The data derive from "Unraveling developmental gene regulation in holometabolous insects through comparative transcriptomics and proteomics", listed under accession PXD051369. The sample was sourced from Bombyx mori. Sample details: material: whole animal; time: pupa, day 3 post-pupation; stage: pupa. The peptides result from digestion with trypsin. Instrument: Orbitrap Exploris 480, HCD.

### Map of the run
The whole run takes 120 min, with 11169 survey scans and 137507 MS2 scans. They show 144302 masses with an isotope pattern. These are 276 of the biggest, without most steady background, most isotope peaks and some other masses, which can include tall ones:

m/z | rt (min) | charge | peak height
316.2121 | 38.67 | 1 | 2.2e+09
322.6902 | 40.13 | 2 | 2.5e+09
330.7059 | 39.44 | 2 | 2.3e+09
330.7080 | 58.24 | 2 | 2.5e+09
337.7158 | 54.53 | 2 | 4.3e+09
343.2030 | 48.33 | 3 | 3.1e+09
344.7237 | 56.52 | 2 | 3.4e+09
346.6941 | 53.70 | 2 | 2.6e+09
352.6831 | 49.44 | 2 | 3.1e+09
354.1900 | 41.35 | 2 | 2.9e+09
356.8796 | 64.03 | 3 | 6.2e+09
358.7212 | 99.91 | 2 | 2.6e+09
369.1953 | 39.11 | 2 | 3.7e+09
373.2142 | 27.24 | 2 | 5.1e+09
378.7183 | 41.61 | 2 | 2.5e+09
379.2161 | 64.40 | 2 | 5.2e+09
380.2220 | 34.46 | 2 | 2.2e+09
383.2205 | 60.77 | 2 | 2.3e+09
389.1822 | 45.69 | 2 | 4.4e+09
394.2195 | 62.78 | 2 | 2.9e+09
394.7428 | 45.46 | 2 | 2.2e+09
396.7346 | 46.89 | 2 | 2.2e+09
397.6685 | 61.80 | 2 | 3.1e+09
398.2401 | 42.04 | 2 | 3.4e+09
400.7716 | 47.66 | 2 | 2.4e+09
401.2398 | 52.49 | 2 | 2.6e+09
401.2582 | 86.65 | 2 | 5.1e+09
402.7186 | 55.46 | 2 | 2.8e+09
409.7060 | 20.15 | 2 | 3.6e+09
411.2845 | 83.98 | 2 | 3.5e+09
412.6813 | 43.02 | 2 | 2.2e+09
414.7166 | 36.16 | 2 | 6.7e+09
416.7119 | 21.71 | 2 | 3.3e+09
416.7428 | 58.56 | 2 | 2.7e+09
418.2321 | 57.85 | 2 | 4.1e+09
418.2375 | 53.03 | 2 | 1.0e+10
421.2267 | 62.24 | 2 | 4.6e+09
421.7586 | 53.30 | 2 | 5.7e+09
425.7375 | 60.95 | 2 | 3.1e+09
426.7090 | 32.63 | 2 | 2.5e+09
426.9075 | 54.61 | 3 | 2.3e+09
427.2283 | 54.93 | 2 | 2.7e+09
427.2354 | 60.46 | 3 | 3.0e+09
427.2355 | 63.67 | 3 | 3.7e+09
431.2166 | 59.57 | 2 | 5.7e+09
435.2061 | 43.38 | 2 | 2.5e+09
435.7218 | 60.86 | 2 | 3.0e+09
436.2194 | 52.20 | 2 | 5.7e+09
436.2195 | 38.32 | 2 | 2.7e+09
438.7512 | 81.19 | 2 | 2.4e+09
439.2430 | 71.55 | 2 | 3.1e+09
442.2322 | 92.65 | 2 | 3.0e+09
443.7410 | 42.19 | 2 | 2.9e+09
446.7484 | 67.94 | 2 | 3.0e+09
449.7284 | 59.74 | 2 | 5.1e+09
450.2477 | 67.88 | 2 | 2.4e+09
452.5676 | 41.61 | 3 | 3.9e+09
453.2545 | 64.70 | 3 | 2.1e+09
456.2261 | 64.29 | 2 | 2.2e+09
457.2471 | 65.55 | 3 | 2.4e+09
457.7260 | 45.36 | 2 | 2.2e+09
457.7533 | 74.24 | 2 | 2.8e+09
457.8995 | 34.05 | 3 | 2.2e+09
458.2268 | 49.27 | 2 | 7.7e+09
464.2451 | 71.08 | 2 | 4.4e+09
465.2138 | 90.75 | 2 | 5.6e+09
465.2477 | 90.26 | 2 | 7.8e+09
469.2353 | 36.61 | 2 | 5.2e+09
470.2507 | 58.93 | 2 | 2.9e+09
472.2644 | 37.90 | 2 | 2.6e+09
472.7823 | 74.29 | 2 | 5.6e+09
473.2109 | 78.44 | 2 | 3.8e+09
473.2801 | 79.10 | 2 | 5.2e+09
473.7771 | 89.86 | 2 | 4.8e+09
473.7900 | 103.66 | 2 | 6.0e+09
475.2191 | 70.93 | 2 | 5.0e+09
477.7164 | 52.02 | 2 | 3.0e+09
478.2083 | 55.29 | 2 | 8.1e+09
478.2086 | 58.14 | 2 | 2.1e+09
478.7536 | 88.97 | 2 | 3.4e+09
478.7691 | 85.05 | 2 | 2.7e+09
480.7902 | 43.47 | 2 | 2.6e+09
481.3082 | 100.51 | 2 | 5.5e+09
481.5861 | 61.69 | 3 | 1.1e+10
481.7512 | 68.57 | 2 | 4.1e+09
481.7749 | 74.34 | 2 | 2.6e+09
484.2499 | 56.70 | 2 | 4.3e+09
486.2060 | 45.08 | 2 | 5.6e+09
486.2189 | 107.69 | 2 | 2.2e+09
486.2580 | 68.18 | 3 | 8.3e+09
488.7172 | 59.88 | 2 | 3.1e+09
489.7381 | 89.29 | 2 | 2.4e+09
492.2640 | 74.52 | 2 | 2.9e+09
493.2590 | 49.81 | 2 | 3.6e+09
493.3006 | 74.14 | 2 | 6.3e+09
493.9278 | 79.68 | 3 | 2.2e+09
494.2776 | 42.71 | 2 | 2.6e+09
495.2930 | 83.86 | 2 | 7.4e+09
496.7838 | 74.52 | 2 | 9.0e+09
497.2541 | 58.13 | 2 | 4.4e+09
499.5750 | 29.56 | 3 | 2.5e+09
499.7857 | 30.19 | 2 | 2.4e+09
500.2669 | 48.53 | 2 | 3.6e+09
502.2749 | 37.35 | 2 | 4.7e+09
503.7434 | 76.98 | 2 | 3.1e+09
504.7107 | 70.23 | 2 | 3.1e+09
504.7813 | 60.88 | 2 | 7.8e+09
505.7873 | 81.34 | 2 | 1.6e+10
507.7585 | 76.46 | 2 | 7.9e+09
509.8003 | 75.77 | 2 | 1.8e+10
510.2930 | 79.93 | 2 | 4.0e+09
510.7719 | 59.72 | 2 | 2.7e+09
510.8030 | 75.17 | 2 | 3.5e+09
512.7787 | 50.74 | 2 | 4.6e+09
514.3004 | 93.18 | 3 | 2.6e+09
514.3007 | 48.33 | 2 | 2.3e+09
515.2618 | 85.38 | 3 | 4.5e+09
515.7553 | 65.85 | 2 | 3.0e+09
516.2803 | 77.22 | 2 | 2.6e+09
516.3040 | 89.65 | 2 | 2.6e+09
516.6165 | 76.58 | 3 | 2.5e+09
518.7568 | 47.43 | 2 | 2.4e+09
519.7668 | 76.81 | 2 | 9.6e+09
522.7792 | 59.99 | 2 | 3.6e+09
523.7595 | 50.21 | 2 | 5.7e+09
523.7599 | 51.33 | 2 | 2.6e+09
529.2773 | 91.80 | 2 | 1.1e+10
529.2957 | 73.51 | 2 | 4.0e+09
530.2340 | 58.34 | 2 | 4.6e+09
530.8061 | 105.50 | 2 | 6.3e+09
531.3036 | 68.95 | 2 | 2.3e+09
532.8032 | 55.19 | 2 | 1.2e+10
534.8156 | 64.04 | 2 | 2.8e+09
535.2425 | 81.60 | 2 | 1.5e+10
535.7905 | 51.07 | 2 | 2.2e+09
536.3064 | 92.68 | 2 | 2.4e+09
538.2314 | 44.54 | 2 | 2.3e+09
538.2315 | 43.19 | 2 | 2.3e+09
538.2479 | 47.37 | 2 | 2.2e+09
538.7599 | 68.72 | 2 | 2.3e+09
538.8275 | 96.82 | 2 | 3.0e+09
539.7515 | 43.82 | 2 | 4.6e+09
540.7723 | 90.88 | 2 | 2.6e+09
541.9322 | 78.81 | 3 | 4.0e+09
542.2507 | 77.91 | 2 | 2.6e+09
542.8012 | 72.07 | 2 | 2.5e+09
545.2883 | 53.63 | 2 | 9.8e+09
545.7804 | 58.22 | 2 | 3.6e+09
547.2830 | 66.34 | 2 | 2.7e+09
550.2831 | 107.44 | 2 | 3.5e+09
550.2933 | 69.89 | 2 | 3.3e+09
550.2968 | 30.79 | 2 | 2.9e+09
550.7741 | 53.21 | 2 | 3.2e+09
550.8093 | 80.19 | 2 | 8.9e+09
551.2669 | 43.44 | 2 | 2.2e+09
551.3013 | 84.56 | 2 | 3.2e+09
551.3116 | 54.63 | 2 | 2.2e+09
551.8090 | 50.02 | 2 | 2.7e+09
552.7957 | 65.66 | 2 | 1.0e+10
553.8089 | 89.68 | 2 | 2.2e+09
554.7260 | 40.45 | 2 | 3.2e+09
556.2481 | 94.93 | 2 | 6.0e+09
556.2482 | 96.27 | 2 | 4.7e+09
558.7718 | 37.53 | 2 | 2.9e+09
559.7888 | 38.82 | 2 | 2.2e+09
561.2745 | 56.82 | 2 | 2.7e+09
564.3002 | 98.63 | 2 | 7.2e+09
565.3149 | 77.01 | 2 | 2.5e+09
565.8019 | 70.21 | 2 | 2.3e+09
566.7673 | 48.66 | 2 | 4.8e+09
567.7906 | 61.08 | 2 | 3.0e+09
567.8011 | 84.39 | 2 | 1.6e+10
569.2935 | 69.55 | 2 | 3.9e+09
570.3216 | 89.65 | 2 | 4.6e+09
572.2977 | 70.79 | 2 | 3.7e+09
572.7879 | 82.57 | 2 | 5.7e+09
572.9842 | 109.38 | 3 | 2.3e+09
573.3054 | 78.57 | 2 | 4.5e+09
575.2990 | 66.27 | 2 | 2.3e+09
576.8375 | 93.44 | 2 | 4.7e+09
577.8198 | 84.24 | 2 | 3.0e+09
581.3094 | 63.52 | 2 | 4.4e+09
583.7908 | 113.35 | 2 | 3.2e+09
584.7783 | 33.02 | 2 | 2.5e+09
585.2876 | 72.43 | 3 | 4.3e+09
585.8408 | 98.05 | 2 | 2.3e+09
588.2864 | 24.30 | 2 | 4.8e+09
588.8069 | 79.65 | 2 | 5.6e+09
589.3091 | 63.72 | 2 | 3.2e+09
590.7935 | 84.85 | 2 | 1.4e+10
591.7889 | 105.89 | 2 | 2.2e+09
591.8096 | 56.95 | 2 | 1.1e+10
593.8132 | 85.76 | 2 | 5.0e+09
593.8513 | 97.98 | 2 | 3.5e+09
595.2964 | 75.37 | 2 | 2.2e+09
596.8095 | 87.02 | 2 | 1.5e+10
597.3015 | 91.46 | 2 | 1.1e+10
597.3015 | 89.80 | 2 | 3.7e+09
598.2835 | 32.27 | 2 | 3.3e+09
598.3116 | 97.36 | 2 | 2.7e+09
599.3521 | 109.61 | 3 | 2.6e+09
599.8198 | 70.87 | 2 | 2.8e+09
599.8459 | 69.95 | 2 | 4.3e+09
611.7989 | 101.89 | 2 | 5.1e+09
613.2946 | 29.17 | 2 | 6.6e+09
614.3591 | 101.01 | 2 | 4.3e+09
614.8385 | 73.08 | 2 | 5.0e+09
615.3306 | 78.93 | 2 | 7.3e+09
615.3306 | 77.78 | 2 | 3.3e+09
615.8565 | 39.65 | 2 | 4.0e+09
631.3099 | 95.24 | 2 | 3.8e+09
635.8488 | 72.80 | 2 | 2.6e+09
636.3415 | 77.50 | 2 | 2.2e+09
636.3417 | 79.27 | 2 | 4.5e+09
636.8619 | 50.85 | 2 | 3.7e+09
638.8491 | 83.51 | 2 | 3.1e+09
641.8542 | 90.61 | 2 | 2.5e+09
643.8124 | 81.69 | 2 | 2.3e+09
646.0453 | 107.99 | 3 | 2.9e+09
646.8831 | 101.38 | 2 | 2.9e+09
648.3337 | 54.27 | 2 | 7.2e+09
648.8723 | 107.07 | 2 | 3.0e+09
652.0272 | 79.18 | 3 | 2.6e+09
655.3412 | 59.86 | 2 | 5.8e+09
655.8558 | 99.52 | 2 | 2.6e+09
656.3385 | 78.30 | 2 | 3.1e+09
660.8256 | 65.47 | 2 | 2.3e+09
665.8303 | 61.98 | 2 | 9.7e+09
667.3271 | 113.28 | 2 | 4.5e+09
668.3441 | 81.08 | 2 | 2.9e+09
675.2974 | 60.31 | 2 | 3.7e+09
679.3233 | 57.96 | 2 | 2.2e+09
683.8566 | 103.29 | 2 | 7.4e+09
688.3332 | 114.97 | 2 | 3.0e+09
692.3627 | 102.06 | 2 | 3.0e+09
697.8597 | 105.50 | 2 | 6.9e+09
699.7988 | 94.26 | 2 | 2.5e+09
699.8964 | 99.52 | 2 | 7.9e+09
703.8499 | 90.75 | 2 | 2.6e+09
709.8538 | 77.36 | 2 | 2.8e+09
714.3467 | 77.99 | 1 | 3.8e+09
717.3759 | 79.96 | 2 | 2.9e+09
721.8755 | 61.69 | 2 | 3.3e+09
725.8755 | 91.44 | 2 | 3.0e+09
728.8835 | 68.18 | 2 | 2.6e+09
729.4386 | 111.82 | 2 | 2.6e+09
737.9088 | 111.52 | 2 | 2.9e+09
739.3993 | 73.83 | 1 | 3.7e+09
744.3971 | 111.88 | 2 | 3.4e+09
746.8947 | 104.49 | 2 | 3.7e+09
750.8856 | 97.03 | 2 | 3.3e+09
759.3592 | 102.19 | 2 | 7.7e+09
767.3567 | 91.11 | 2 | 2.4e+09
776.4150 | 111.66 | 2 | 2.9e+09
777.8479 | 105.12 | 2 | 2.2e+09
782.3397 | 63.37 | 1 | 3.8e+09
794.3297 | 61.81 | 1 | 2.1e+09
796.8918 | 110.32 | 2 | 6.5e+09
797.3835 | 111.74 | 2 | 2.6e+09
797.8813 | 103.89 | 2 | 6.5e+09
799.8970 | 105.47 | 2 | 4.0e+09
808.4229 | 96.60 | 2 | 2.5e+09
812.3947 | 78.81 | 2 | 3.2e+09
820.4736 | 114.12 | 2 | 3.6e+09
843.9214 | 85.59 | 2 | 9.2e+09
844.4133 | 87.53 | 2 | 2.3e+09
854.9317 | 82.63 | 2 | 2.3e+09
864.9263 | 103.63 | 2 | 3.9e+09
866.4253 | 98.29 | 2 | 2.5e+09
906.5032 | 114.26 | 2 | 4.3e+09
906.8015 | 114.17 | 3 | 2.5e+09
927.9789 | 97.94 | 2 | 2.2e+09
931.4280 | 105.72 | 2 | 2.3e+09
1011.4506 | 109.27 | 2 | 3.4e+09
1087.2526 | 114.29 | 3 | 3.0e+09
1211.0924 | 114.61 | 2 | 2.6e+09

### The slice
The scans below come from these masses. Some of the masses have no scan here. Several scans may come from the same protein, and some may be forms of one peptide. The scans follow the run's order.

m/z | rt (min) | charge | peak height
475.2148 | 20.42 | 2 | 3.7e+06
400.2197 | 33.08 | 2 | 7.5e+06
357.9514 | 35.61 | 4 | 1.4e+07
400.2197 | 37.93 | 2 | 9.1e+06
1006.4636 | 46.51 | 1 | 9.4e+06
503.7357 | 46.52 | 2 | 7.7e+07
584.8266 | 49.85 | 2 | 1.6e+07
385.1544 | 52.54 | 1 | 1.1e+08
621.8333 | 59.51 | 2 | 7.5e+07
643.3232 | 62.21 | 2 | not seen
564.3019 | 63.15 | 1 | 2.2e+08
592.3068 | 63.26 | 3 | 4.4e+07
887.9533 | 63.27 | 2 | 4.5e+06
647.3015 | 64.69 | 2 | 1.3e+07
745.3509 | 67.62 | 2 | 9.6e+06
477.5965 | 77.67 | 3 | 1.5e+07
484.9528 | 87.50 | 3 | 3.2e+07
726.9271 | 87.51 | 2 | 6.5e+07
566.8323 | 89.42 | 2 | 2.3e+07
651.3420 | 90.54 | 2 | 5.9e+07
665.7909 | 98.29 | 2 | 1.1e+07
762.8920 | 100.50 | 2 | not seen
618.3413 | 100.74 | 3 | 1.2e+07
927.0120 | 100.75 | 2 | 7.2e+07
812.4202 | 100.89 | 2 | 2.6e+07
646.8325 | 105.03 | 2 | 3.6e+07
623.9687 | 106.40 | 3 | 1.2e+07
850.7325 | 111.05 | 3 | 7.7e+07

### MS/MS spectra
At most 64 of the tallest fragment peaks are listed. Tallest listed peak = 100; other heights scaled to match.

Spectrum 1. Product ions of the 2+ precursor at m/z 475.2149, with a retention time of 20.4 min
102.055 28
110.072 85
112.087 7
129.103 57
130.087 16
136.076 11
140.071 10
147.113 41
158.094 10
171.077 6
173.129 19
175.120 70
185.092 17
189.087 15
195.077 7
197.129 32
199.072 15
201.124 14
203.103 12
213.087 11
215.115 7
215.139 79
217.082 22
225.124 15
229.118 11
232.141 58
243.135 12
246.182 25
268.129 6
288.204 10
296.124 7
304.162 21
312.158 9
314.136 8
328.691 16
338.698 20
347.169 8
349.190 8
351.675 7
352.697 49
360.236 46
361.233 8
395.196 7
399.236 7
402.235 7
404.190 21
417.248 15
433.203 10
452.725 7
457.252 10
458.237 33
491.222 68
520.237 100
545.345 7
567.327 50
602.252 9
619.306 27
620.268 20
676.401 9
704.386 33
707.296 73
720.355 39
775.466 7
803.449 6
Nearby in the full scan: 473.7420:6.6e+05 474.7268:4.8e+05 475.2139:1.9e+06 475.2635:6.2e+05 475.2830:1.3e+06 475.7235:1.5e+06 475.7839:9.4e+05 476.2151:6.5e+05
Annotated peaks:
- y1 +R, 175.120
- y2 +G, 232.141
- y3 +D, 347.169
- y4 +G, 404.190
- y5 +S, 491.222
- y6 +E, 620.268
- y7 +S, 707.296
- b2 +EL, 243.135
- y1-NH3, 158.094
- y2-NH3, 215.115
- y6-H2O, 602.252
- b2-H2O, 225.124
- b3-H2O, 312.158
- a1, 102.055
- a2, 215.139
- Imm-R-NH3, 112.087
Candidate sequences:
1) ELSESGDGR	confident, 99%
From: Xaa-Pro aminopeptidase ApepP (A0A8R1WEG3)

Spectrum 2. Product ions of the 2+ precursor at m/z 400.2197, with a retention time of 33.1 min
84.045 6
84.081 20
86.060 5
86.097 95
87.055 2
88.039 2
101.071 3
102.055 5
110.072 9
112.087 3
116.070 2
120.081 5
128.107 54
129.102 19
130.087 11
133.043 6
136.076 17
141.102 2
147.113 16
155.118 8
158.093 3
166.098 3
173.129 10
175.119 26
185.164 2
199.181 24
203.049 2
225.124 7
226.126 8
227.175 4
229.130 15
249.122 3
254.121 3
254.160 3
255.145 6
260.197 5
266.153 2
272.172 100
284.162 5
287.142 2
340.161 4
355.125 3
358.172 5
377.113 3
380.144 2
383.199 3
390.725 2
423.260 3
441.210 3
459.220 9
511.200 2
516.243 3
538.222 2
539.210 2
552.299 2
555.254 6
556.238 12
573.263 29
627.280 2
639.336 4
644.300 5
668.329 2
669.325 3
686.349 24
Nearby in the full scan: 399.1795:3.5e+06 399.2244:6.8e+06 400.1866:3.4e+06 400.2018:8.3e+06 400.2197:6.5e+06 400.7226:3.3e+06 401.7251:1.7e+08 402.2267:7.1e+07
Annotated peaks:
- y1 +R, 175.119
- y5, 573.263
- y6 +L, 686.349
- b2 +IL, 227.175
- y1-NH3, 158.093
- y2-NH3, 229.130
- y4-NH3, 441.210
- y5-H2O, 555.254
- y5-NH3, 556.238
- y6-H2O, 668.329
- y6-NH3, 669.325
- a2, 199.181
- Imm-L/I, 86.097
- Imm-D, 88.039
- Imm-R-NH3, 112.087
Candidate sequences:
1) ILDPDAR	likely, 70%
From: Aminopeptidase N-13 (101736877, I3VR84), if the peptide is right

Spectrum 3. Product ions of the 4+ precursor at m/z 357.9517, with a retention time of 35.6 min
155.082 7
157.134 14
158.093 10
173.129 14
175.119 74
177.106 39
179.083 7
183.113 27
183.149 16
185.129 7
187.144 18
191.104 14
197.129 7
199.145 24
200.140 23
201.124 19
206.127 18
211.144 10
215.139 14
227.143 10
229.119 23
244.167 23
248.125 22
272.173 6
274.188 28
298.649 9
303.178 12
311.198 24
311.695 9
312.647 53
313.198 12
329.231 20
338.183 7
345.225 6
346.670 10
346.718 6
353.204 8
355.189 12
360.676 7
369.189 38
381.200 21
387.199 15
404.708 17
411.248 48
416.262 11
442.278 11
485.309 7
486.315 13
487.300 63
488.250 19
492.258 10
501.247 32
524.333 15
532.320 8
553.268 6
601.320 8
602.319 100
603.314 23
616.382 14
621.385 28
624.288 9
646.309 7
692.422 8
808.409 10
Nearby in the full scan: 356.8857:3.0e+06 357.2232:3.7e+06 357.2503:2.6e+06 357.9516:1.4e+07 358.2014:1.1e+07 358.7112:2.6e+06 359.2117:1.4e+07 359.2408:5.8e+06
Annotated peaks:
- y1 +R, 175.119
- y2 +V, 274.188
- y3 +H, 411.248
- y3^2, 206.127
- y4 +L, 524.333
- y5 +P, 621.385
- y5^2, 311.198
- y6 +A, 692.422
- y6^2, 346.718
- b3 +RSH, 381.200
- b3^2, 191.104
- b4^2 +N, 248.125
- b5 +E, 624.288
- b5^2, 312.647
- b6^2 +L, 369.189
- b7 +A, 808.409
- b7^2, 404.708
- y1-NH3, 158.093
- b6-NH3^2, 360.676
- a3, 353.204
Candidate sequences:
1) RSHNELAPLHVR	confident, 99%
From: Xaa-Pro aminopeptidase ApepP (A0A8R1WEG3)

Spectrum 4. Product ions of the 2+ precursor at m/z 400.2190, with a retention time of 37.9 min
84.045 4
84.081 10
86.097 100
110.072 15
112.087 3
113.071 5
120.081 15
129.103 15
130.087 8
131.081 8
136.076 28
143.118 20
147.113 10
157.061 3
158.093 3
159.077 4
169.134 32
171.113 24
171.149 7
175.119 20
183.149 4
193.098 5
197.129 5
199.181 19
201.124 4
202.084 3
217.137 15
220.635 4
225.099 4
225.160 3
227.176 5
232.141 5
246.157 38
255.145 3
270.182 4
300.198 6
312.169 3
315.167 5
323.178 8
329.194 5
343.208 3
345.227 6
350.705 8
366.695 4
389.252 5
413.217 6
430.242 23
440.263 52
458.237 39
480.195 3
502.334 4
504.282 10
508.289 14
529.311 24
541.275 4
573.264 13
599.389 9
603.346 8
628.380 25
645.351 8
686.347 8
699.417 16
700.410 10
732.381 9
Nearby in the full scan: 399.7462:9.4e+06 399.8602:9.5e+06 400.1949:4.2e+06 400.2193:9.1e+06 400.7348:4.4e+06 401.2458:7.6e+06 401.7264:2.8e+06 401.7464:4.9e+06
Annotated peaks:
- y1 +R, 175.119
- y2 +A, 246.157
- y4 +PD, 458.237
- y5 +D, 573.264
- y6 +L, 686.347
- b2 +IL, 227.176
- y1-NH3, 158.093
- a2, 199.181
- Imm-L/I, 86.097
- Imm-R-NH3, 112.087
Candidate sequences:
1) ILDPDAR	confident, 98%
From: Aminopeptidase N-13 (101736877, I3VR84)
Another precursor seems to contribute: ASSGYSHYIGR (3+), giving b2 159.077, y2 232.141, y3 345.227, y4 508.289, y5 645.351, y6 732.381

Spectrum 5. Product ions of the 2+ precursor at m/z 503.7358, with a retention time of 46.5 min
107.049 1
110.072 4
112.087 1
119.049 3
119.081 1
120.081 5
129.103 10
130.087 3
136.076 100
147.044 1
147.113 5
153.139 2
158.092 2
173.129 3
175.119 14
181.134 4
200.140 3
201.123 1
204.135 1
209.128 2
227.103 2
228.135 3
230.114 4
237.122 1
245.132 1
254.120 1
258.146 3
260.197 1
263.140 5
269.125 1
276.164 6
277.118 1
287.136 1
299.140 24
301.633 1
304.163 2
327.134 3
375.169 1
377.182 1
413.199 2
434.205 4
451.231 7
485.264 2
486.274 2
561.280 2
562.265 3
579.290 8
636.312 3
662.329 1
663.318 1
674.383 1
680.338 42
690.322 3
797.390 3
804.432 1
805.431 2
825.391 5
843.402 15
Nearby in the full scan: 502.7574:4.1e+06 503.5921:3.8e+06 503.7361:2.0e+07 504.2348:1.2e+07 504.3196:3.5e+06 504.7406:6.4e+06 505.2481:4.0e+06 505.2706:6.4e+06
Annotated peaks:
- y1 +R, 175.119
- y2 +E, 304.163
- y3 +F, 451.231
- y4 +Q, 579.290
- y5 +T, 680.338
- y6 +Y, 843.402
- b2 +YY, 327.134
- y1-NH3, 158.092
- y2-NH3, 287.136
- y3-NH3, 434.205
- y4-H2O, 561.280
- y4-NH3, 562.265
- y5-H2O, 662.329
- y6-H2O, 825.391
- y6-H2O^2, 413.199
- a2, 299.140
- internal TQ, 230.114
- internal FE, 277.118
- internal TQF, 377.182
- Imm-R-NH3, 112.087
- Imm-F, 120.081
- Imm-Y, 136.076
Candidate sequences:
1) YYTQFER	confident, 99%
From: Xaa-Pro aminopeptidase ApepP (A0A8R1WEG3)

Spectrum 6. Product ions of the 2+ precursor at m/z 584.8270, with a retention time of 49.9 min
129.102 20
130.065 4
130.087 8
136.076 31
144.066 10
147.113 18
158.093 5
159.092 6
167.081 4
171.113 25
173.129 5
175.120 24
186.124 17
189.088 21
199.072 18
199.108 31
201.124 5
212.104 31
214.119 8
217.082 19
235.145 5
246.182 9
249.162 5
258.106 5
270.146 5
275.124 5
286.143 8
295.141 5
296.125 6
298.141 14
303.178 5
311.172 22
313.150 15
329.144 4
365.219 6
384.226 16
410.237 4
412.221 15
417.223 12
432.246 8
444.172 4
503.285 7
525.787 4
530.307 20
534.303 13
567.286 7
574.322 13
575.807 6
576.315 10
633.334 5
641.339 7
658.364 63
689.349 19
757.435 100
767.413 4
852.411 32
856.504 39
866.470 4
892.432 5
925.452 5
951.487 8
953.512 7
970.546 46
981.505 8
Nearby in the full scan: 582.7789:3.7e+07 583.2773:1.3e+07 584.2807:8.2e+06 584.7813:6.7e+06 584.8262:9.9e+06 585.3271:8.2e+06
Annotated peaks:
- y1 +R, 175.120
- y2 +Q, 303.178
- y3 +N, 417.223
- y4 +L, 530.307
- y5 +Q, 658.364
- y6 +V, 757.435
- y7 +V, 856.504
- y8 +N, 970.546
- y9^2 +P, 534.303
- b2 +TP, 199.108
- b3 +N, 313.150
- b4 +V, 412.221
- b8, 866.470
- y1-NH3, 158.093
- y5-NH3, 641.339
- y8-NH3, 953.512
- y9-NH3^2, 525.787
- b3-H2O, 295.141
- b3-NH3, 296.125
- a2, 171.113
- a4, 384.226
- parent-NH3^2, 576.315
- internal NV-CO, 186.124
- internal PN, 212.104
- internal NV, 214.119
- internal PNV, 311.172
Candidate sequences:
1) TPNVVQLNQR	confident, 99%
From: Aminopeptidase N-13 (101736877, I3VR84)

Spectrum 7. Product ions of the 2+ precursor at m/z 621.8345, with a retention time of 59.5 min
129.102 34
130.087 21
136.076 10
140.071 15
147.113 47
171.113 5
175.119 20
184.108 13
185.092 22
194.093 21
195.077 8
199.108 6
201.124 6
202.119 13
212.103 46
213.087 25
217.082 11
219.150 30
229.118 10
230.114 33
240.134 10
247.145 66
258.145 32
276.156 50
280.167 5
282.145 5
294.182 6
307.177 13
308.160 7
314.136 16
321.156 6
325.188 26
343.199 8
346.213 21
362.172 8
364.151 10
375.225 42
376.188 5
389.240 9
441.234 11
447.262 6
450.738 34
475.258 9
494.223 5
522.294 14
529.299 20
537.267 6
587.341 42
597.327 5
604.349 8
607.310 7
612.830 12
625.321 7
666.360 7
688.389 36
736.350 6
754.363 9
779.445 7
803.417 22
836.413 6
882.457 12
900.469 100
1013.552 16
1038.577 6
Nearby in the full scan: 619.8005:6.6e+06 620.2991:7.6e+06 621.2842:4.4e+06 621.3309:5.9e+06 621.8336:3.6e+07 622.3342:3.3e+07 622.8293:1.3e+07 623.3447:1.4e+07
Annotated peaks:
- y1 +K, 147.113
- y2 +E, 276.156
- y3 +L, 389.240
- y5 +PT, 587.341
- y6 +T, 688.389
- y7 +D, 803.417
- y8 +P, 900.469
- y8^2, 450.738
- y9 +L, 1013.552
- b2 +QT, 230.114
- b3 +L, 343.199
- y1-H2O, 129.102
- y1-NH3, 130.087
- y2-H2O, 258.145
- y8-H2O, 882.457
- b2-H2O, 212.103
- b2-NH3, 213.087
- b3-H2O, 325.188
- b5-H2O, 537.267
- b7-NH3, 736.350
- b8-H2O, 836.413
- a2, 202.119
- parent-H2O^2, 612.830
- internal TP-CO, 171.113
- internal TP, 199.108
- internal DT, 217.082
- internal PDT, 314.136
- internal PTLE, 441.234
- internal PDTPTL, 625.321
Candidate sequences:
1) QTLPDTPTLEK	confident, 99%
From: Xaa-Pro aminopeptidase ApepP (A0A8R1WEG3)

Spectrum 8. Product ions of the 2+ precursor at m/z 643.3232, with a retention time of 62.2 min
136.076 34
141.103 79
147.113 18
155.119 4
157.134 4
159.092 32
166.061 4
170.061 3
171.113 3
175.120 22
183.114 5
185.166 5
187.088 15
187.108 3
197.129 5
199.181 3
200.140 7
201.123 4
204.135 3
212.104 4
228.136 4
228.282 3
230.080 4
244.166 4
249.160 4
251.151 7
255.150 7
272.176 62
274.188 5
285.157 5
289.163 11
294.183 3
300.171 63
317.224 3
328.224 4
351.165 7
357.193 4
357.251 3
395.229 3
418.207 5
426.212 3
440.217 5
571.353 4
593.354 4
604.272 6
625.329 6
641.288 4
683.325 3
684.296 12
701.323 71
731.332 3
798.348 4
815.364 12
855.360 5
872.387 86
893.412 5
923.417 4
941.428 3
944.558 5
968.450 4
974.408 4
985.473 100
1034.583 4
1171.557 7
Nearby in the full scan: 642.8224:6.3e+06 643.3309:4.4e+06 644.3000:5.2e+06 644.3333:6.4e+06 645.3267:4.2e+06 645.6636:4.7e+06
Annotated peaks:
- y1 +R, 175.120
- y2 +N, 289.163
- y3 +E, 418.207
- y5 +GE, 604.272
- y6 +P, 701.323
- y6^2, 351.165
- y7 +N, 815.364
- y8 +G, 872.387
- y9 +L, 985.473
- y10 +W, 1171.557
- b2 +IW, 300.171
- y6-NH3, 684.296
- y7-NH3, 798.348
- y8-NH3, 855.360
- y9-NH3, 968.450
- a2, 272.176
- internal LG, 171.113
- internal NP, 212.104
- internal LGN, 285.157
- internal WLG, 357.193
- Imm-W, 159.092
Candidate sequences:
1) IWLGNPGEENR at M+1	confident, 99%
From: Aminopeptidase N-13 (101736877, I3VR84)

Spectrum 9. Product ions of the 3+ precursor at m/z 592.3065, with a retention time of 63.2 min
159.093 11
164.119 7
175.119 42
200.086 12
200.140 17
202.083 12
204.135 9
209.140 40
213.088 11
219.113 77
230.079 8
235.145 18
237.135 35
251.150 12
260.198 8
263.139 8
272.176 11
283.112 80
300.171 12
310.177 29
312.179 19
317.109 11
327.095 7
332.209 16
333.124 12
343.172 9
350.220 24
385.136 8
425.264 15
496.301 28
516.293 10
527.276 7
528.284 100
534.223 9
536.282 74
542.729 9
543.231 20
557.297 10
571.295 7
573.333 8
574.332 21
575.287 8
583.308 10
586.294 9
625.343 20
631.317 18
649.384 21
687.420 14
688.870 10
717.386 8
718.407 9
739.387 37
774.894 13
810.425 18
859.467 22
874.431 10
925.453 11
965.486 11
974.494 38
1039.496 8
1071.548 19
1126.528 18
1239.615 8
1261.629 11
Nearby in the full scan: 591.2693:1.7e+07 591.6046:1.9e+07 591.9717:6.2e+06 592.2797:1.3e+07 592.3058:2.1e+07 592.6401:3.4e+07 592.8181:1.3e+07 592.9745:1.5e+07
Annotated peaks:
- y1 +R, 175.119
- y2 +H, 312.179
- y3 +I, 425.264
- y4 +A, 496.301
- y5 +E, 625.343
- y6 +N, 739.387
- y7 +A, 810.425
- y8 +D, 925.453
- y9 +N, 1039.496
- y10 +S, 1126.528
- y11 +L, 1239.615
- b2 +HV, 237.135
- b3 +I, 350.220
- b5 +WL, 649.384
- b8 +SND, 965.486
- b3-H2O, 332.209
- b6-H2O, 718.407
- a2, 209.140
- internal SND, 317.109
- Imm-W, 159.093
Candidate sequences:
1) HVIWLSNDANEAIHR	confident, 99%
From: Xaa-Pro aminopeptidase ApepP (A0A8R1WEG3)
Another precursor seems to contribute: IPDGDLGTQLR (2+), giving y5 574.332, y6 687.420, y8 859.467, y9 974.494, y10 1071.548

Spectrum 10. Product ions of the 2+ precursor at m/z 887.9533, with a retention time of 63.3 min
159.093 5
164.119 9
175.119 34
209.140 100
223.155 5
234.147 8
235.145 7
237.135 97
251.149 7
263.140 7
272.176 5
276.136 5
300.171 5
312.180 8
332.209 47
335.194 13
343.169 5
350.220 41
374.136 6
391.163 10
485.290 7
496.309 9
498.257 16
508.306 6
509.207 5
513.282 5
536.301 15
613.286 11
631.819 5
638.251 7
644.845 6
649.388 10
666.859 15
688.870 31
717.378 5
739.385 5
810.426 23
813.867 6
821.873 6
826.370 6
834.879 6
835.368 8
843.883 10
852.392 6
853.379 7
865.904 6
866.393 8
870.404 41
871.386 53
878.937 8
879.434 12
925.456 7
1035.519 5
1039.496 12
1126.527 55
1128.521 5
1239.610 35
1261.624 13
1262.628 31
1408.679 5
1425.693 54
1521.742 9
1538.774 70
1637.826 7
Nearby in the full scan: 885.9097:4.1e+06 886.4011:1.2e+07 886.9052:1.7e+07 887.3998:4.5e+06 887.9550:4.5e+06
The same neutral mass as scan 9, at another charge and at about the same time. Shared peaks include that scan's y1, y2, y6, y7, y8, y9, y10 and y11.
Annotated peaks:
- y1 +R, 175.119
- y2 +H, 312.180
- y6, 739.385
- y7 +A, 810.426
- y8 +D, 925.456
- y9 +N, 1039.496
- y10 +S, 1126.527
- y11 +L, 1239.610
- y12 +W, 1425.693
- y13 +I, 1538.774
- y14 +V, 1637.826
- b2 +HV, 237.135
- b3 +I, 350.220
- b4 +W, 536.301
- b5 +L, 649.388
- y12-NH3, 1408.679
- y13-NH3, 1521.742
- b3-H2O, 332.209
- a2, 209.140
- a4, 508.306
- parent-NH3^2, 879.434
- internal IH-CO, 223.155
- internal IH, 251.149
- internal IW-CO, 272.176
- internal IW, 300.171
- Imm-W, 159.093
Candidate sequences:
1) HVIWLSNDANEAIHR	confident, 99%
From: Xaa-Pro aminopeptidase ApepP (A0A8R1WEG3)

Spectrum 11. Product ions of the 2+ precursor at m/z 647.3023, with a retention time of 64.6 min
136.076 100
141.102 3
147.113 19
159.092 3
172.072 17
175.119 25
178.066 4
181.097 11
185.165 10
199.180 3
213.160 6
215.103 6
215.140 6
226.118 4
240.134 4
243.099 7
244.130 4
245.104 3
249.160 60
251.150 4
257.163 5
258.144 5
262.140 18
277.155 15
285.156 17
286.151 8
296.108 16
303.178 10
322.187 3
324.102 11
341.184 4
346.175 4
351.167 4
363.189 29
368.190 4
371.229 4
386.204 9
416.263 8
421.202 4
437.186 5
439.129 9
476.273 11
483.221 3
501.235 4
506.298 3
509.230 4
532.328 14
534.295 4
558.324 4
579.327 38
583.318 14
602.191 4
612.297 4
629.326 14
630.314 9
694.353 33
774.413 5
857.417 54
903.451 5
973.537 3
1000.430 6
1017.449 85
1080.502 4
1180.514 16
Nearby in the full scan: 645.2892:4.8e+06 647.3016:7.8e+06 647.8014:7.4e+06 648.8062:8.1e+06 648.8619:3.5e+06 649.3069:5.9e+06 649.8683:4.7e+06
Annotated peaks:
- y1 +R, 175.119
- y2 +Q, 303.178
- y3 +I, 416.263
- y4 +Y, 579.327
- y5 +D, 694.353
- y6 +Y, 857.417
- y7 +C(+57.02), 1017.449
- y7^2, 509.230
- y8 +Y, 1180.514
- b2 +LY, 277.155
- b3 +C(+57.02), 437.186
- y2-NH3, 286.151
- y7-NH3, 1000.430
- a2, 249.160
- internal YC(+57.02)-CO, 296.108
- internal YC(+57.02), 324.102
- internal C(+57.02)YD, 439.129
- internal YC(+57.02)YD, 602.191
- Imm-Y, 136.076
Candidate sequences:
1) LYC(+57.02)YDYIQR	confident, 99%
From: Aminopeptidase N-13 (101736877, I3VR84)

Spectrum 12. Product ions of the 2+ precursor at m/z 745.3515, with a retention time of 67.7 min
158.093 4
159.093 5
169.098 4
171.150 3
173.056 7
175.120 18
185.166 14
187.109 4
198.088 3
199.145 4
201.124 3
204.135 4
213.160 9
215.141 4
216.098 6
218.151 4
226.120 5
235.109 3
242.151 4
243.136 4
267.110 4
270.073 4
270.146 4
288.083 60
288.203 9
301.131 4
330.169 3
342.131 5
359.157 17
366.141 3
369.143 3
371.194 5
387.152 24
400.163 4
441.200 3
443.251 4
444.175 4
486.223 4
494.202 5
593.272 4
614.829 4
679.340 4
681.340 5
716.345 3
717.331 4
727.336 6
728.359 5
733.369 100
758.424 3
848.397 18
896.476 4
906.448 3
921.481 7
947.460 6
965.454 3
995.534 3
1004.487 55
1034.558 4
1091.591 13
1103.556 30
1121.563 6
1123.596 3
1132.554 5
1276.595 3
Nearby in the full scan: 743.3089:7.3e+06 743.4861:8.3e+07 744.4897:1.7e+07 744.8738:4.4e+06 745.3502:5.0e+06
Annotated peaks:
- y1 +R, 175.120
- y6, 733.369
- y7 +D, 848.397
- y8 +V, 947.460
- y9 +G, 1004.487
- y10 +V, 1103.556
- b2 +DG, 173.056
- b3 +D, 288.083
- b4 +V, 387.152
- b5 +V, 486.223
- y1-NH3, 158.093
- y6-NH3, 716.345
- b3-H2O, 270.073
- b4-H2O, 369.143
- a4, 359.157
- internal VV-CO, 171.150
- internal VV, 199.145
- internal PQ, 226.120
- internal GDVV, 371.194
Candidate sequences:
1) DGDVVGVDPQTMTR	confident, 99%
From: Xaa-Pro aminopeptidase ApepP (A0A8R1WEG3)

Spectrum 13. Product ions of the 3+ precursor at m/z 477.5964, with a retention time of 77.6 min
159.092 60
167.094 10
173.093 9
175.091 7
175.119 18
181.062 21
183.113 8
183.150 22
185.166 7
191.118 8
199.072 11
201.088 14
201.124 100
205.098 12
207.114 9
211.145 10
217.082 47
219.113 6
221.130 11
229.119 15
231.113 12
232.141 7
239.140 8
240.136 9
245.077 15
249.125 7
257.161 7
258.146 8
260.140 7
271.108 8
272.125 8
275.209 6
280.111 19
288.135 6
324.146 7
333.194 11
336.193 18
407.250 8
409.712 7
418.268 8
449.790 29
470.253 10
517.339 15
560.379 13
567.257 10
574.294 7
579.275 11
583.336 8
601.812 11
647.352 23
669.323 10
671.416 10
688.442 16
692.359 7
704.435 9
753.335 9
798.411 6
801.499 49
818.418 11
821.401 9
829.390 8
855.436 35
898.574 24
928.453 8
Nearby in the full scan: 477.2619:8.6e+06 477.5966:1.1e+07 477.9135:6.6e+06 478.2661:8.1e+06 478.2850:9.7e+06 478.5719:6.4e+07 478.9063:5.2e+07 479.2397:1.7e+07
Annotated peaks:
- y2 +KK, 275.209
- y5 +TAL, 560.379
- y6 +Q, 688.442
- y8 +PI, 898.574
- y8^2, 449.790
- b2 +DE, 245.077
- y6-NH3, 671.416
- a2, 217.082
- Imm-W, 159.092
Candidate sequences:
1) DEWTPIQTALKK at M+1	likely, 80%
From: Xaa-Pro aminopeptidase ApepP (A0A8R1WEG3), if the peptide is right

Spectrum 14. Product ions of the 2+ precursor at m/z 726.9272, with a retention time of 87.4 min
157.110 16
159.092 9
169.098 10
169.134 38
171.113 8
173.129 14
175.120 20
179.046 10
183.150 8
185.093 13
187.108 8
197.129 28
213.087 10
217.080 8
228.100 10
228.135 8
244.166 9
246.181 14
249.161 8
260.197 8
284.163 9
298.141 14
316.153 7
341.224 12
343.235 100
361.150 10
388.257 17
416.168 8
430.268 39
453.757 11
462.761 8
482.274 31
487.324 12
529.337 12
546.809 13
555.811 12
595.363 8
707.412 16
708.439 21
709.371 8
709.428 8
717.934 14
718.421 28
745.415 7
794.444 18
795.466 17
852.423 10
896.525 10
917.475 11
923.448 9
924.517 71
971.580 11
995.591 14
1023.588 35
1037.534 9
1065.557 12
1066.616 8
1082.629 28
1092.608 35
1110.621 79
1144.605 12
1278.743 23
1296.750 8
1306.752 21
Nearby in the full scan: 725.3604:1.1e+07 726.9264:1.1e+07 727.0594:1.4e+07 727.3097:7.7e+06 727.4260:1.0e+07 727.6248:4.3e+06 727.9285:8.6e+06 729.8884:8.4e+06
Annotated peaks:
- y2 +VK, 246.181
- y3 +P, 343.235
- y4 +S, 430.268
- y5 +V, 529.337
- y7 +SE, 745.415
- y9 +LI, 971.580
- y12 +PID, 1296.750
- b4, 482.274
- b5 +L, 595.363
- b6 +I, 708.439
- b7 +S, 795.466
- b8 +E, 924.517
- b8^2, 462.761
- b9 +V, 1023.588
- b10 +S, 1110.621
- b10^2, 555.811
- b12 +PV, 1306.752
- y12-H2O, 1278.743
- b8-H2O^2, 453.757
- b10-H2O, 1092.608
- b10-H2O^2, 546.809
- a8, 896.525
- a9, 995.591
- a10, 1082.629
- parent-NH3^2, 718.421
- internal VS-H2O, 169.098
- internal PV-CO, 169.134
- internal SP, 185.093
- internal VS, 187.108
- internal PV, 197.129
- internal SE, 217.080
- internal VSP, 284.163
- internal SEV-H2O, 298.141
- internal SEV, 316.153
Candidate sequences:
1) RPIDLISEVSPVK	confident, 99%
From: Xaa-Pro aminopeptidase ApepP (A0A8R1WEG3)

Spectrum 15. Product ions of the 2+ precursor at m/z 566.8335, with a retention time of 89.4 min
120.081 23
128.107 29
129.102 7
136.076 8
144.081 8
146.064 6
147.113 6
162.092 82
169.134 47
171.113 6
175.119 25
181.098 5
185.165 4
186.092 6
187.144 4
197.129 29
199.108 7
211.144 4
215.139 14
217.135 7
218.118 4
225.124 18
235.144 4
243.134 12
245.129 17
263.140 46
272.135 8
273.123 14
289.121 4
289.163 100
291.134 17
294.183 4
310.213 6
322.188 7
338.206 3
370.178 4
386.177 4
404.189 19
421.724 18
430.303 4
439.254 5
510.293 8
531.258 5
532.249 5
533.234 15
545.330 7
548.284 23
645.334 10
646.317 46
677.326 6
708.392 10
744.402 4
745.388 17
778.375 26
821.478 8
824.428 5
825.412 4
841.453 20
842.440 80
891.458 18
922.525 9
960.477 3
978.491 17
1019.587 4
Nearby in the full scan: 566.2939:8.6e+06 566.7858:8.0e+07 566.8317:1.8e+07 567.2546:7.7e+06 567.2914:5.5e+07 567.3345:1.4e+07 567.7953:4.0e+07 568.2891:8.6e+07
Annotated peaks:
- y1 +K, 147.113
- y4 +GLI, 430.303
- y5 +N(+0.98), 545.330
- y6 +Y, 708.392
- y7 +I, 821.478
- y8 +T, 922.525
- y9 +P, 1019.587
- y9^2, 510.293
- b2 +IP, 211.144
- y1-H2O, 129.102
- b3-H2O, 294.183
- Imm-Y, 136.076
Candidate sequences:
1) IPTIYN(+0.98)GLIK	probable, 90%
From: Aminopeptidase N-13 (101736877, I3VR84)

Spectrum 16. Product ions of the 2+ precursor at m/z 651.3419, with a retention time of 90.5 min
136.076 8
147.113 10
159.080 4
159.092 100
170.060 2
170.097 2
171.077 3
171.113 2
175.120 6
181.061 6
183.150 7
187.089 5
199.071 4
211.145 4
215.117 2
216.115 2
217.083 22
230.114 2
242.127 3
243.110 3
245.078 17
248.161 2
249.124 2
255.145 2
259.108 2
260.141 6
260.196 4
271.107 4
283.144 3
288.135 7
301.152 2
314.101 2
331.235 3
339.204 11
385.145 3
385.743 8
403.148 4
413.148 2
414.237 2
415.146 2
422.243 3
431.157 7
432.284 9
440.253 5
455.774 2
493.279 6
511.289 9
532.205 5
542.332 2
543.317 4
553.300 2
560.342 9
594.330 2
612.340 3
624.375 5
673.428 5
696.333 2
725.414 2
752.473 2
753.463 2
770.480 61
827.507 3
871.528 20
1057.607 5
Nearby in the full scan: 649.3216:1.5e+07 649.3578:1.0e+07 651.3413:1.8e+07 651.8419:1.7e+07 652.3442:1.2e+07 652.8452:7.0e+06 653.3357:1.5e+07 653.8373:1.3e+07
Annotated peaks:
- y1 +K, 147.113
- y2 +L, 260.196
- y3 +A, 331.235
- y4 +T, 432.284
- y5 +Q, 560.342
- y6 +I, 673.428
- y7 +P, 770.480
- y7^2, 385.743
- y8 +T, 871.528
- y9 +W, 1057.607
- b2 +DE, 245.078
- b3 +W, 431.157
- b4 +T, 532.205
- y5-H2O, 542.332
- y5-NH3, 543.317
- y7-H2O, 752.473
- b3-H2O, 413.148
- a2, 217.083
- internal PI-CO, 183.150
- internal PI, 211.145
- internal QT, 230.114
- internal WT-CO, 260.141
- internal WT, 288.135
- internal QTA, 301.152
- internal PIQ, 339.204
- internal IQTA, 414.237
- internal TPIQ, 440.253
- internal PIQTA, 511.289
- internal PIQTAL, 624.375
- Imm-W, 159.092
Candidate sequences:
1) DEWTPIQTALK	confident, 99%
From: Xaa-Pro aminopeptidase ApepP (A0A8R1WEG3)

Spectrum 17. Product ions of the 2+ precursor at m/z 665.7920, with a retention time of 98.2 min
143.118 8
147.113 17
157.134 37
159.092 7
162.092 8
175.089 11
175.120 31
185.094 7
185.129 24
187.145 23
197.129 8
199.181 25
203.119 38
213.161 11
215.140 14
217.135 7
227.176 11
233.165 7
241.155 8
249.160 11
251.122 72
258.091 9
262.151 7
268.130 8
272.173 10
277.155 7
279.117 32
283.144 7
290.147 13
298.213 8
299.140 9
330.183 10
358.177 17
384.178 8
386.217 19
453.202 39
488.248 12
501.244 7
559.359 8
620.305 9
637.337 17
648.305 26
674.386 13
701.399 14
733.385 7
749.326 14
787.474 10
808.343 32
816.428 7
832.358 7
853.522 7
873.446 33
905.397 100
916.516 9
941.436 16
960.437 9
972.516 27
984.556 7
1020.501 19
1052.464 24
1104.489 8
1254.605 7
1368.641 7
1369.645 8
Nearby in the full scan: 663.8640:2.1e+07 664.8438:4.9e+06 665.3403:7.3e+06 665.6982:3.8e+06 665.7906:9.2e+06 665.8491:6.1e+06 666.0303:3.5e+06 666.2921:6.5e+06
Annotated peaks:
- y1 +R, 175.120
- y2 +P, 272.173
- y3 +N, 386.217
- y4 +D, 501.244
- y6 +C(+57.02)F, 808.343
- y7 +P, 905.397
- y7^2, 453.202
- y8 +F, 1052.464
- b2 +FM, 279.117
- a2, 251.122
Candidate sequences:
1) FMFPC(+57.02)FDNPR	confident, 99%
From: Aminopeptidase N-13 (101736877, I3VR84)
Another precursor seems to contribute: AIIITINSFGTELSKDDR (3+), giving b2 185.129, y2 290.147, b3 298.213, y5 620.305, y6 733.385, y9 1020.501, y11 1254.605, y12 1368.641

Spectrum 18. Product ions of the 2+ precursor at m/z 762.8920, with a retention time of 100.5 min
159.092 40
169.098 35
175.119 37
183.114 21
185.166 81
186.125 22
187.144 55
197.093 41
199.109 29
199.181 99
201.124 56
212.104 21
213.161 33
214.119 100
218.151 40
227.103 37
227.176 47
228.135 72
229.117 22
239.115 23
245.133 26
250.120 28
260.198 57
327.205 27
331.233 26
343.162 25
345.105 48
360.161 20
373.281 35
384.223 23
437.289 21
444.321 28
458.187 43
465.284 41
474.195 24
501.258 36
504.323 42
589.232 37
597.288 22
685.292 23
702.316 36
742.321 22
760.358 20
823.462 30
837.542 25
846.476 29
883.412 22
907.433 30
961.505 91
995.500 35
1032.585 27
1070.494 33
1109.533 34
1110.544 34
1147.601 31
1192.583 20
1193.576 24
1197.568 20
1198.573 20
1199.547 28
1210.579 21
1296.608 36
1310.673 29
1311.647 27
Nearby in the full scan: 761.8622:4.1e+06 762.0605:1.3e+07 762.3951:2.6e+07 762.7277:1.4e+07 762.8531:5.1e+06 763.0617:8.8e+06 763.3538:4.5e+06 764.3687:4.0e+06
Annotated peaks:
- y2 +AK, 218.151
- y3 +I, 331.233
- y4 +L, 444.321
- y9, 1032.585
- y10 +D, 1147.601
- y11 +Y, 1310.673
- b2 +VN, 214.119
- b10, 1193.576
- y2-NH3, 201.124
- b2-NH3, 197.093
- b3-NH3, 360.161
- b4-H2O, 474.195
- a2, 186.125
- Imm-W, 159.092
Candidate sequences:
1) VNYDSDSWLLIAK at M+1	confident, 99%
From: Aminopeptidase N-13 (101736877, I3VR84)

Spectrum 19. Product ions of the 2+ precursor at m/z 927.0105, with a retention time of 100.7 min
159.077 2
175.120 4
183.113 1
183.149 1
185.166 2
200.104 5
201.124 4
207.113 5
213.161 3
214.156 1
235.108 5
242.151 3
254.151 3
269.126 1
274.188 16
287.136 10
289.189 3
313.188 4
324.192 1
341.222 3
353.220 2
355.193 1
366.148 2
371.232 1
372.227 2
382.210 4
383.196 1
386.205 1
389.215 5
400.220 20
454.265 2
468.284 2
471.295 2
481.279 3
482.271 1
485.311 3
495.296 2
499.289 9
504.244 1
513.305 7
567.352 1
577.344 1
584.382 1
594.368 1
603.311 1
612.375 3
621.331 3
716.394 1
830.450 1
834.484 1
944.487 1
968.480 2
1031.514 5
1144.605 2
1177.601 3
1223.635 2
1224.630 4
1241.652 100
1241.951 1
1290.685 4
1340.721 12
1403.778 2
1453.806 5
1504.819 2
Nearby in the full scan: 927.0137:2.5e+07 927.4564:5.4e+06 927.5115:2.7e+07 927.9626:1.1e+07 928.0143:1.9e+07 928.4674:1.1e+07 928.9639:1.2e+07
Annotated peaks:
- y1 +R, 175.120
- y2 +V, 274.188
- y3 +D, 389.215
- y4 +D, 504.244
- y5 +V, 603.311
- y6 +L, 716.394
- y8 +NN, 944.487
- y9 +S, 1031.514
- y10 +I, 1144.605
- y11 +P, 1241.652
- y11^2, 621.331
- y12 +V, 1340.721
- y13 +L, 1453.806
- b2 +IS, 201.124
- b4 +AQ, 400.220
- b5 +L, 513.305
- b6 +V, 612.375
- y11-H2O, 1223.635
- y11-NH3, 1224.630
- b2-H2O, 183.113
- b3-H2O, 254.151
- b4-H2O, 382.210
- b4-NH3, 383.196
- b5-H2O, 495.296
- b6-H2O, 594.368
- a4, 372.227
- a5, 485.311
- a6, 584.382
- internal SA, 159.077
- internal LV-CO, 185.166
- internal AQ, 200.104
- internal LV, 213.161
- internal QL-CO, 214.156
- internal QL, 242.151
- internal SAQ-H2O, 269.126
- internal SAQ, 287.136
- internal AQL, 313.188
- internal QLV, 341.222
Candidate sequences:
1) ISAQLVPISNNLVDDVR	confident, 99%
From: Xaa-Pro aminopeptidase ApepP (A0A8R1WEG3)
Another precursor seems to contribute: AYMAC(+57.02)SAEGGYLTIINNDKEAAFLR (3+), giving b2 235.108, b3 366.148, y5 577.344, y7 834.484, y10 1177.601, y11 1290.685, y13 1504.819

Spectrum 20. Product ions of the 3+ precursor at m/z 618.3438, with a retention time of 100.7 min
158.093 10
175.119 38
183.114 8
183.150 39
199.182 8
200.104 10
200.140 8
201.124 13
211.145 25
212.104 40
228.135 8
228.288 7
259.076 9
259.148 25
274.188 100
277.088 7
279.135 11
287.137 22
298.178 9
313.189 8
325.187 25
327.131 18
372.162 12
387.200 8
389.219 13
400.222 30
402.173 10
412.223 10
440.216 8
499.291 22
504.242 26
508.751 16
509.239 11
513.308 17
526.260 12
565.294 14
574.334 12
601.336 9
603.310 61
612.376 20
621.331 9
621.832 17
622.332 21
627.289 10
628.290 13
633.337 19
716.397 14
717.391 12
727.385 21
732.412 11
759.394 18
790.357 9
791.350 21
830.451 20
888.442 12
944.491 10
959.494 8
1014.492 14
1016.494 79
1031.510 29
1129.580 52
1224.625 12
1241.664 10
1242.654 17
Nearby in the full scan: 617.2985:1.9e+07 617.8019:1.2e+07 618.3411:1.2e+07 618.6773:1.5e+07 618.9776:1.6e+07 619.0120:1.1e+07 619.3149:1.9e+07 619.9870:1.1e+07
The same neutral mass as scan 19, in a different charge state and at about the same time. Recurring here: that scan's y3, y4, y5, y6, y8, y9, y11 and y11^2.
Annotated peaks:
- y1 +R, 175.119
- y2 +V, 274.188
- y3 +D, 389.219
- y4 +D, 504.242
- y5 +V, 603.310
- y6 +L, 716.397
- y7 +N, 830.451
- y8 +N, 944.491
- y9 +S, 1031.510
- y11 +PI, 1241.664
- y11^2, 621.331
- b2 +IS, 201.124
- b4 +AQ, 400.222
- b5 +L, 513.308
- b6 +V, 612.376
- y1-NH3, 158.093
- y9-NH3, 1014.492
- y11-NH3, 1224.625
- b2-H2O, 183.114
- internal SAQ, 287.137
- internal PIS, 298.178
- internal AQL, 313.189
- internal PISN, 412.223
- internal PISNN, 526.260
Candidate sequences:
1) ISAQLVPISNNLVDDVR	confident, 99%
From: Xaa-Pro aminopeptidase ApepP (A0A8R1WEG3)

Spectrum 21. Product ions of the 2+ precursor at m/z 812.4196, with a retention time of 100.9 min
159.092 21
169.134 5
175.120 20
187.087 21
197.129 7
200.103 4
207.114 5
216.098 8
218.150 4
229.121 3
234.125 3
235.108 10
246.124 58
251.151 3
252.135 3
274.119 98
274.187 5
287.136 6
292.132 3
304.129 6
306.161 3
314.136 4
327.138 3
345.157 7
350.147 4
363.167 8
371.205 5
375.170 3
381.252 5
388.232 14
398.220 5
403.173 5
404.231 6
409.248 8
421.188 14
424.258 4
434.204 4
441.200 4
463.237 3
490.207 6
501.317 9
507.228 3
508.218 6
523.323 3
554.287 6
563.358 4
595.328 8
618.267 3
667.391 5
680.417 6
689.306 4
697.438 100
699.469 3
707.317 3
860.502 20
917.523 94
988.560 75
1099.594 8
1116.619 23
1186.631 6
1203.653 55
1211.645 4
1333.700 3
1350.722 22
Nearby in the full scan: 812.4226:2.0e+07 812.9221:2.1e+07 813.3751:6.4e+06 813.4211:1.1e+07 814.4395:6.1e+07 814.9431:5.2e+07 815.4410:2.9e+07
Annotated peaks:
- y1 +R, 175.120
- y2 +V, 274.187
- y3 +N, 388.232
- y4 +I, 501.317
- y6 +PV, 697.438
- y7 +Y, 860.502
- y8 +G, 917.523
- y9 +A, 988.560
- y10 +Q, 1116.619
- y11 +S, 1203.653
- y12 +F, 1350.722
- b2 +SW, 274.119
- b3 +F, 421.188
- b4 +S, 508.218
- b6 +QA, 707.317
- y3-NH3, 371.205
- y6-NH3, 680.417
- y10-NH3, 1099.594
- y11-NH3, 1186.631
- y12-NH3, 1333.700
- b4-H2O, 490.207
- b5-H2O, 618.267
- b6-H2O, 689.306
- a2, 246.124
- internal PV-CO, 169.134
- internal PV, 197.129
- internal QA, 200.103
- internal FS-CO, 207.114
- internal SQ, 216.098
- internal FS, 235.108
- internal SQA, 287.136
- internal AGY, 292.132
- internal FSQ-H2O, 345.157
- internal FSQ, 363.167
- internal PVIN, 424.258
- internal FSQA, 434.204
- internal PVINV, 523.323
- Imm-W, 159.092
Candidate sequences:
1) SWFSQAGYPVINVR	confident, 99%
From: Aminopeptidase N-13 (101736877, I3VR84)

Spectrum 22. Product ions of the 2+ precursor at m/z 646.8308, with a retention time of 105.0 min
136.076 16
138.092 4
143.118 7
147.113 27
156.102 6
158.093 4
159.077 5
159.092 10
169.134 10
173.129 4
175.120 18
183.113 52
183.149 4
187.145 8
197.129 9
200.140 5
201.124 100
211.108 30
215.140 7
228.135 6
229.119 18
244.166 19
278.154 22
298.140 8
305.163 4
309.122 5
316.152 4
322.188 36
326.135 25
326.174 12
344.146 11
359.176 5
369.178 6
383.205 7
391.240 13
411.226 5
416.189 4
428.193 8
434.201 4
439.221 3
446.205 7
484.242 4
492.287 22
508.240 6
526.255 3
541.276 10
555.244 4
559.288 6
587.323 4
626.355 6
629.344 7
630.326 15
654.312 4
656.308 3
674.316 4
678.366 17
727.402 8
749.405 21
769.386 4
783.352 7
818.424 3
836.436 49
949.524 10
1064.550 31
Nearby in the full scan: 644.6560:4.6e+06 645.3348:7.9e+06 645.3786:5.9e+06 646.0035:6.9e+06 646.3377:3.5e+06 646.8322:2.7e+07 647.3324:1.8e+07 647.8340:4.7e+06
Annotated peaks:
- y1 +K, 147.113
- y2 +M, 278.154
- y3 +L, 391.240
- y4 +T, 492.287
- y5 +W, 678.366
- y6 +A, 749.405
- y7 +S, 836.436
- y8 +L, 949.524
- y9 +D, 1064.550
- b2 +EV, 229.119
- b3 +D, 344.146
- y7-H2O, 818.424
- b2-H2O, 211.108
- b3-H2O, 326.135
- b4-H2O, 439.221
- b5-H2O, 526.255
- a2, 201.124
- a3, 316.152
- internal SA, 159.077
- internal TL-CO, 187.145
- internal TL-H2O, 197.129
- internal TL, 215.140
- internal SAWT, 446.205
- Imm-W, 159.092
Candidate sequences:
1) EVDLSAWTLMK	confident, 99%
From: Xaa-Pro aminopeptidase ApepP (A0A8R1WEG3)

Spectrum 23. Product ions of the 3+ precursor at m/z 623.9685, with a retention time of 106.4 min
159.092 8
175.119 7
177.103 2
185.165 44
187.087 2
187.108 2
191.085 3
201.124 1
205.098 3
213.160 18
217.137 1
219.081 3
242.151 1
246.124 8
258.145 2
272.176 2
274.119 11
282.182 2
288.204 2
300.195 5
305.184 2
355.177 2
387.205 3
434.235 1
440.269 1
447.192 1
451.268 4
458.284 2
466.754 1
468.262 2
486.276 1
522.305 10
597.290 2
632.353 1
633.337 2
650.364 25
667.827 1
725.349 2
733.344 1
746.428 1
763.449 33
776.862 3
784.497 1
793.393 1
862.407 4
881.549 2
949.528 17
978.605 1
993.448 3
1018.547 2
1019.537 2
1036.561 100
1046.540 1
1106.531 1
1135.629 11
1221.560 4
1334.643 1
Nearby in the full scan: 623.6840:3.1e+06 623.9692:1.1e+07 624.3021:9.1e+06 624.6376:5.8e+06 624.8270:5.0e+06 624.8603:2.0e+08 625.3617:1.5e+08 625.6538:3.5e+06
Annotated peaks:
- y3 +GTK, 305.184
- y5 +YE, 597.290
- y6 +Q, 725.349
- y7 +H, 862.407
- y8 +M, 993.448
- y9 +L, 1106.531
- y10 +D, 1221.560
- y11 +I, 1334.643
- y11^2, 667.827
- y12^2 +M, 733.344
- y13^2 +S, 776.862
- b2 +FG, 205.098
- b2-H2O, 187.087
- b4-H2O, 387.205
- a2, 177.103
Candidate sequences:
1) FGISMIDLMHQYEGTK	probable, 90%
From: Aminopeptidase N-13 (101736877, I3VR84)
Another precursor seems to contribute: IVSWLQAYIR (2+), giving y1 175.119, b2 213.160, y2 288.204, y3 451.268, b4 486.276, y4 522.305, y5 650.364, y6 763.449, y7 949.528, y8 1036.561, y9 1135.629

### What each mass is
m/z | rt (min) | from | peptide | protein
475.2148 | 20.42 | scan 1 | ELSESGDGR | Xaa-Pro aminopeptidase ApepP (A0A8R1WEG3)
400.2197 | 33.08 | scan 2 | ILDPDAR (uncertain) | Aminopeptidase N-13 (I3VR84), if the peptide is right
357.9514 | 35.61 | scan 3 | RSHNELAPLHVR | Xaa-Pro aminopeptidase ApepP (A0A8R1WEG3)
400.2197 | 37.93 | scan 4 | ILDPDAR | Aminopeptidase N-13 (I3VR84)
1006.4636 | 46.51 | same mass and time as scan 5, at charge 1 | YYTQFER | Xaa-Pro aminopeptidase ApepP (A0A8R1WEG3)
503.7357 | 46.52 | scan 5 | YYTQFER | Xaa-Pro aminopeptidase ApepP (A0A8R1WEG3)
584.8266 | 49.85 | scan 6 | TPNVVQLNQR | Aminopeptidase N-13 (I3VR84)
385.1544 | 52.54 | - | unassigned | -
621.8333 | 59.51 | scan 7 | QTLPDTPTLEK | Xaa-Pro aminopeptidase ApepP (A0A8R1WEG3)
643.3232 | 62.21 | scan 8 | IWLGNPGEENR at M+1 | Aminopeptidase N-13 (I3VR84)
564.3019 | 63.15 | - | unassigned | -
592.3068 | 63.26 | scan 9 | HVIWLSNDANEAIHR | Xaa-Pro aminopeptidase ApepP (A0A8R1WEG3)
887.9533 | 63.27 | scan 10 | HVIWLSNDANEAIHR | Xaa-Pro aminopeptidase ApepP (A0A8R1WEG3)
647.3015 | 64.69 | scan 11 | LYC(+57.02)YDYIQR | Aminopeptidase N-13 (I3VR84)
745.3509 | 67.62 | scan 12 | DGDVVGVDPQTMTR | Xaa-Pro aminopeptidase ApepP (A0A8R1WEG3)
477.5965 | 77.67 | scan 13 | DEWTPIQTALKK at M+1 (uncertain) | Xaa-Pro aminopeptidase ApepP (A0A8R1WEG3), if the peptide is right
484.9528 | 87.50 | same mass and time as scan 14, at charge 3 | RPIDLISEVSPVK | Xaa-Pro aminopeptidase ApepP (A0A8R1WEG3)
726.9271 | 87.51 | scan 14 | RPIDLISEVSPVK | Xaa-Pro aminopeptidase ApepP (A0A8R1WEG3)
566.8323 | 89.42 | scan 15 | IPTIYN(+0.98)GLIK | Aminopeptidase N-13 (I3VR84)
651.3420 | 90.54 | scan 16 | DEWTPIQTALK | Xaa-Pro aminopeptidase ApepP (A0A8R1WEG3)
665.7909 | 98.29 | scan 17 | FMFPC(+57.02)FDNPR | Aminopeptidase N-13 (I3VR84)
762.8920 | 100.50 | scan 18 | VNYDSDSWLLIAK at M+1 | Aminopeptidase N-13 (I3VR84)
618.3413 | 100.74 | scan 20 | ISAQLVPISNNLVDDVR | Xaa-Pro aminopeptidase ApepP (A0A8R1WEG3)
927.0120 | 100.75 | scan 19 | ISAQLVPISNNLVDDVR | Xaa-Pro aminopeptidase ApepP (A0A8R1WEG3)
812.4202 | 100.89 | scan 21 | SWFSQAGYPVINVR | Aminopeptidase N-13 (I3VR84)
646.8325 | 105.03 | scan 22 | EVDLSAWTLMK | Xaa-Pro aminopeptidase ApepP (A0A8R1WEG3)
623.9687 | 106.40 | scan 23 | FGISMIDLMHQYEGTK | Aminopeptidase N-13 (I3VR84)
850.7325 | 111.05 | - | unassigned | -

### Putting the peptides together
- Scans 1, 3, 5, 7, 9, 10, 12, 14, 16, 19, 20 and 22: 10 peptides of Xaa-Pro aminopeptidase ApepP (A0A8R1WEG3). These scans cover residues 106-134, 142-166, 168-184, 194-205, 309-332 and 342-354 of its 674 residues. Scan 13 may belong here too.
- Scans 4, 6, 8, 11, 15, 17, 18, 21 and 23: 9 peptides of Aminopeptidase N-13 (101736877, I3VR84). These scans cover residues 169-178, 262-286, 347-357, 503-516, 522-531, 597-609, 695-704 and 749-755 of its 855 residues. Scan 2 may belong here too.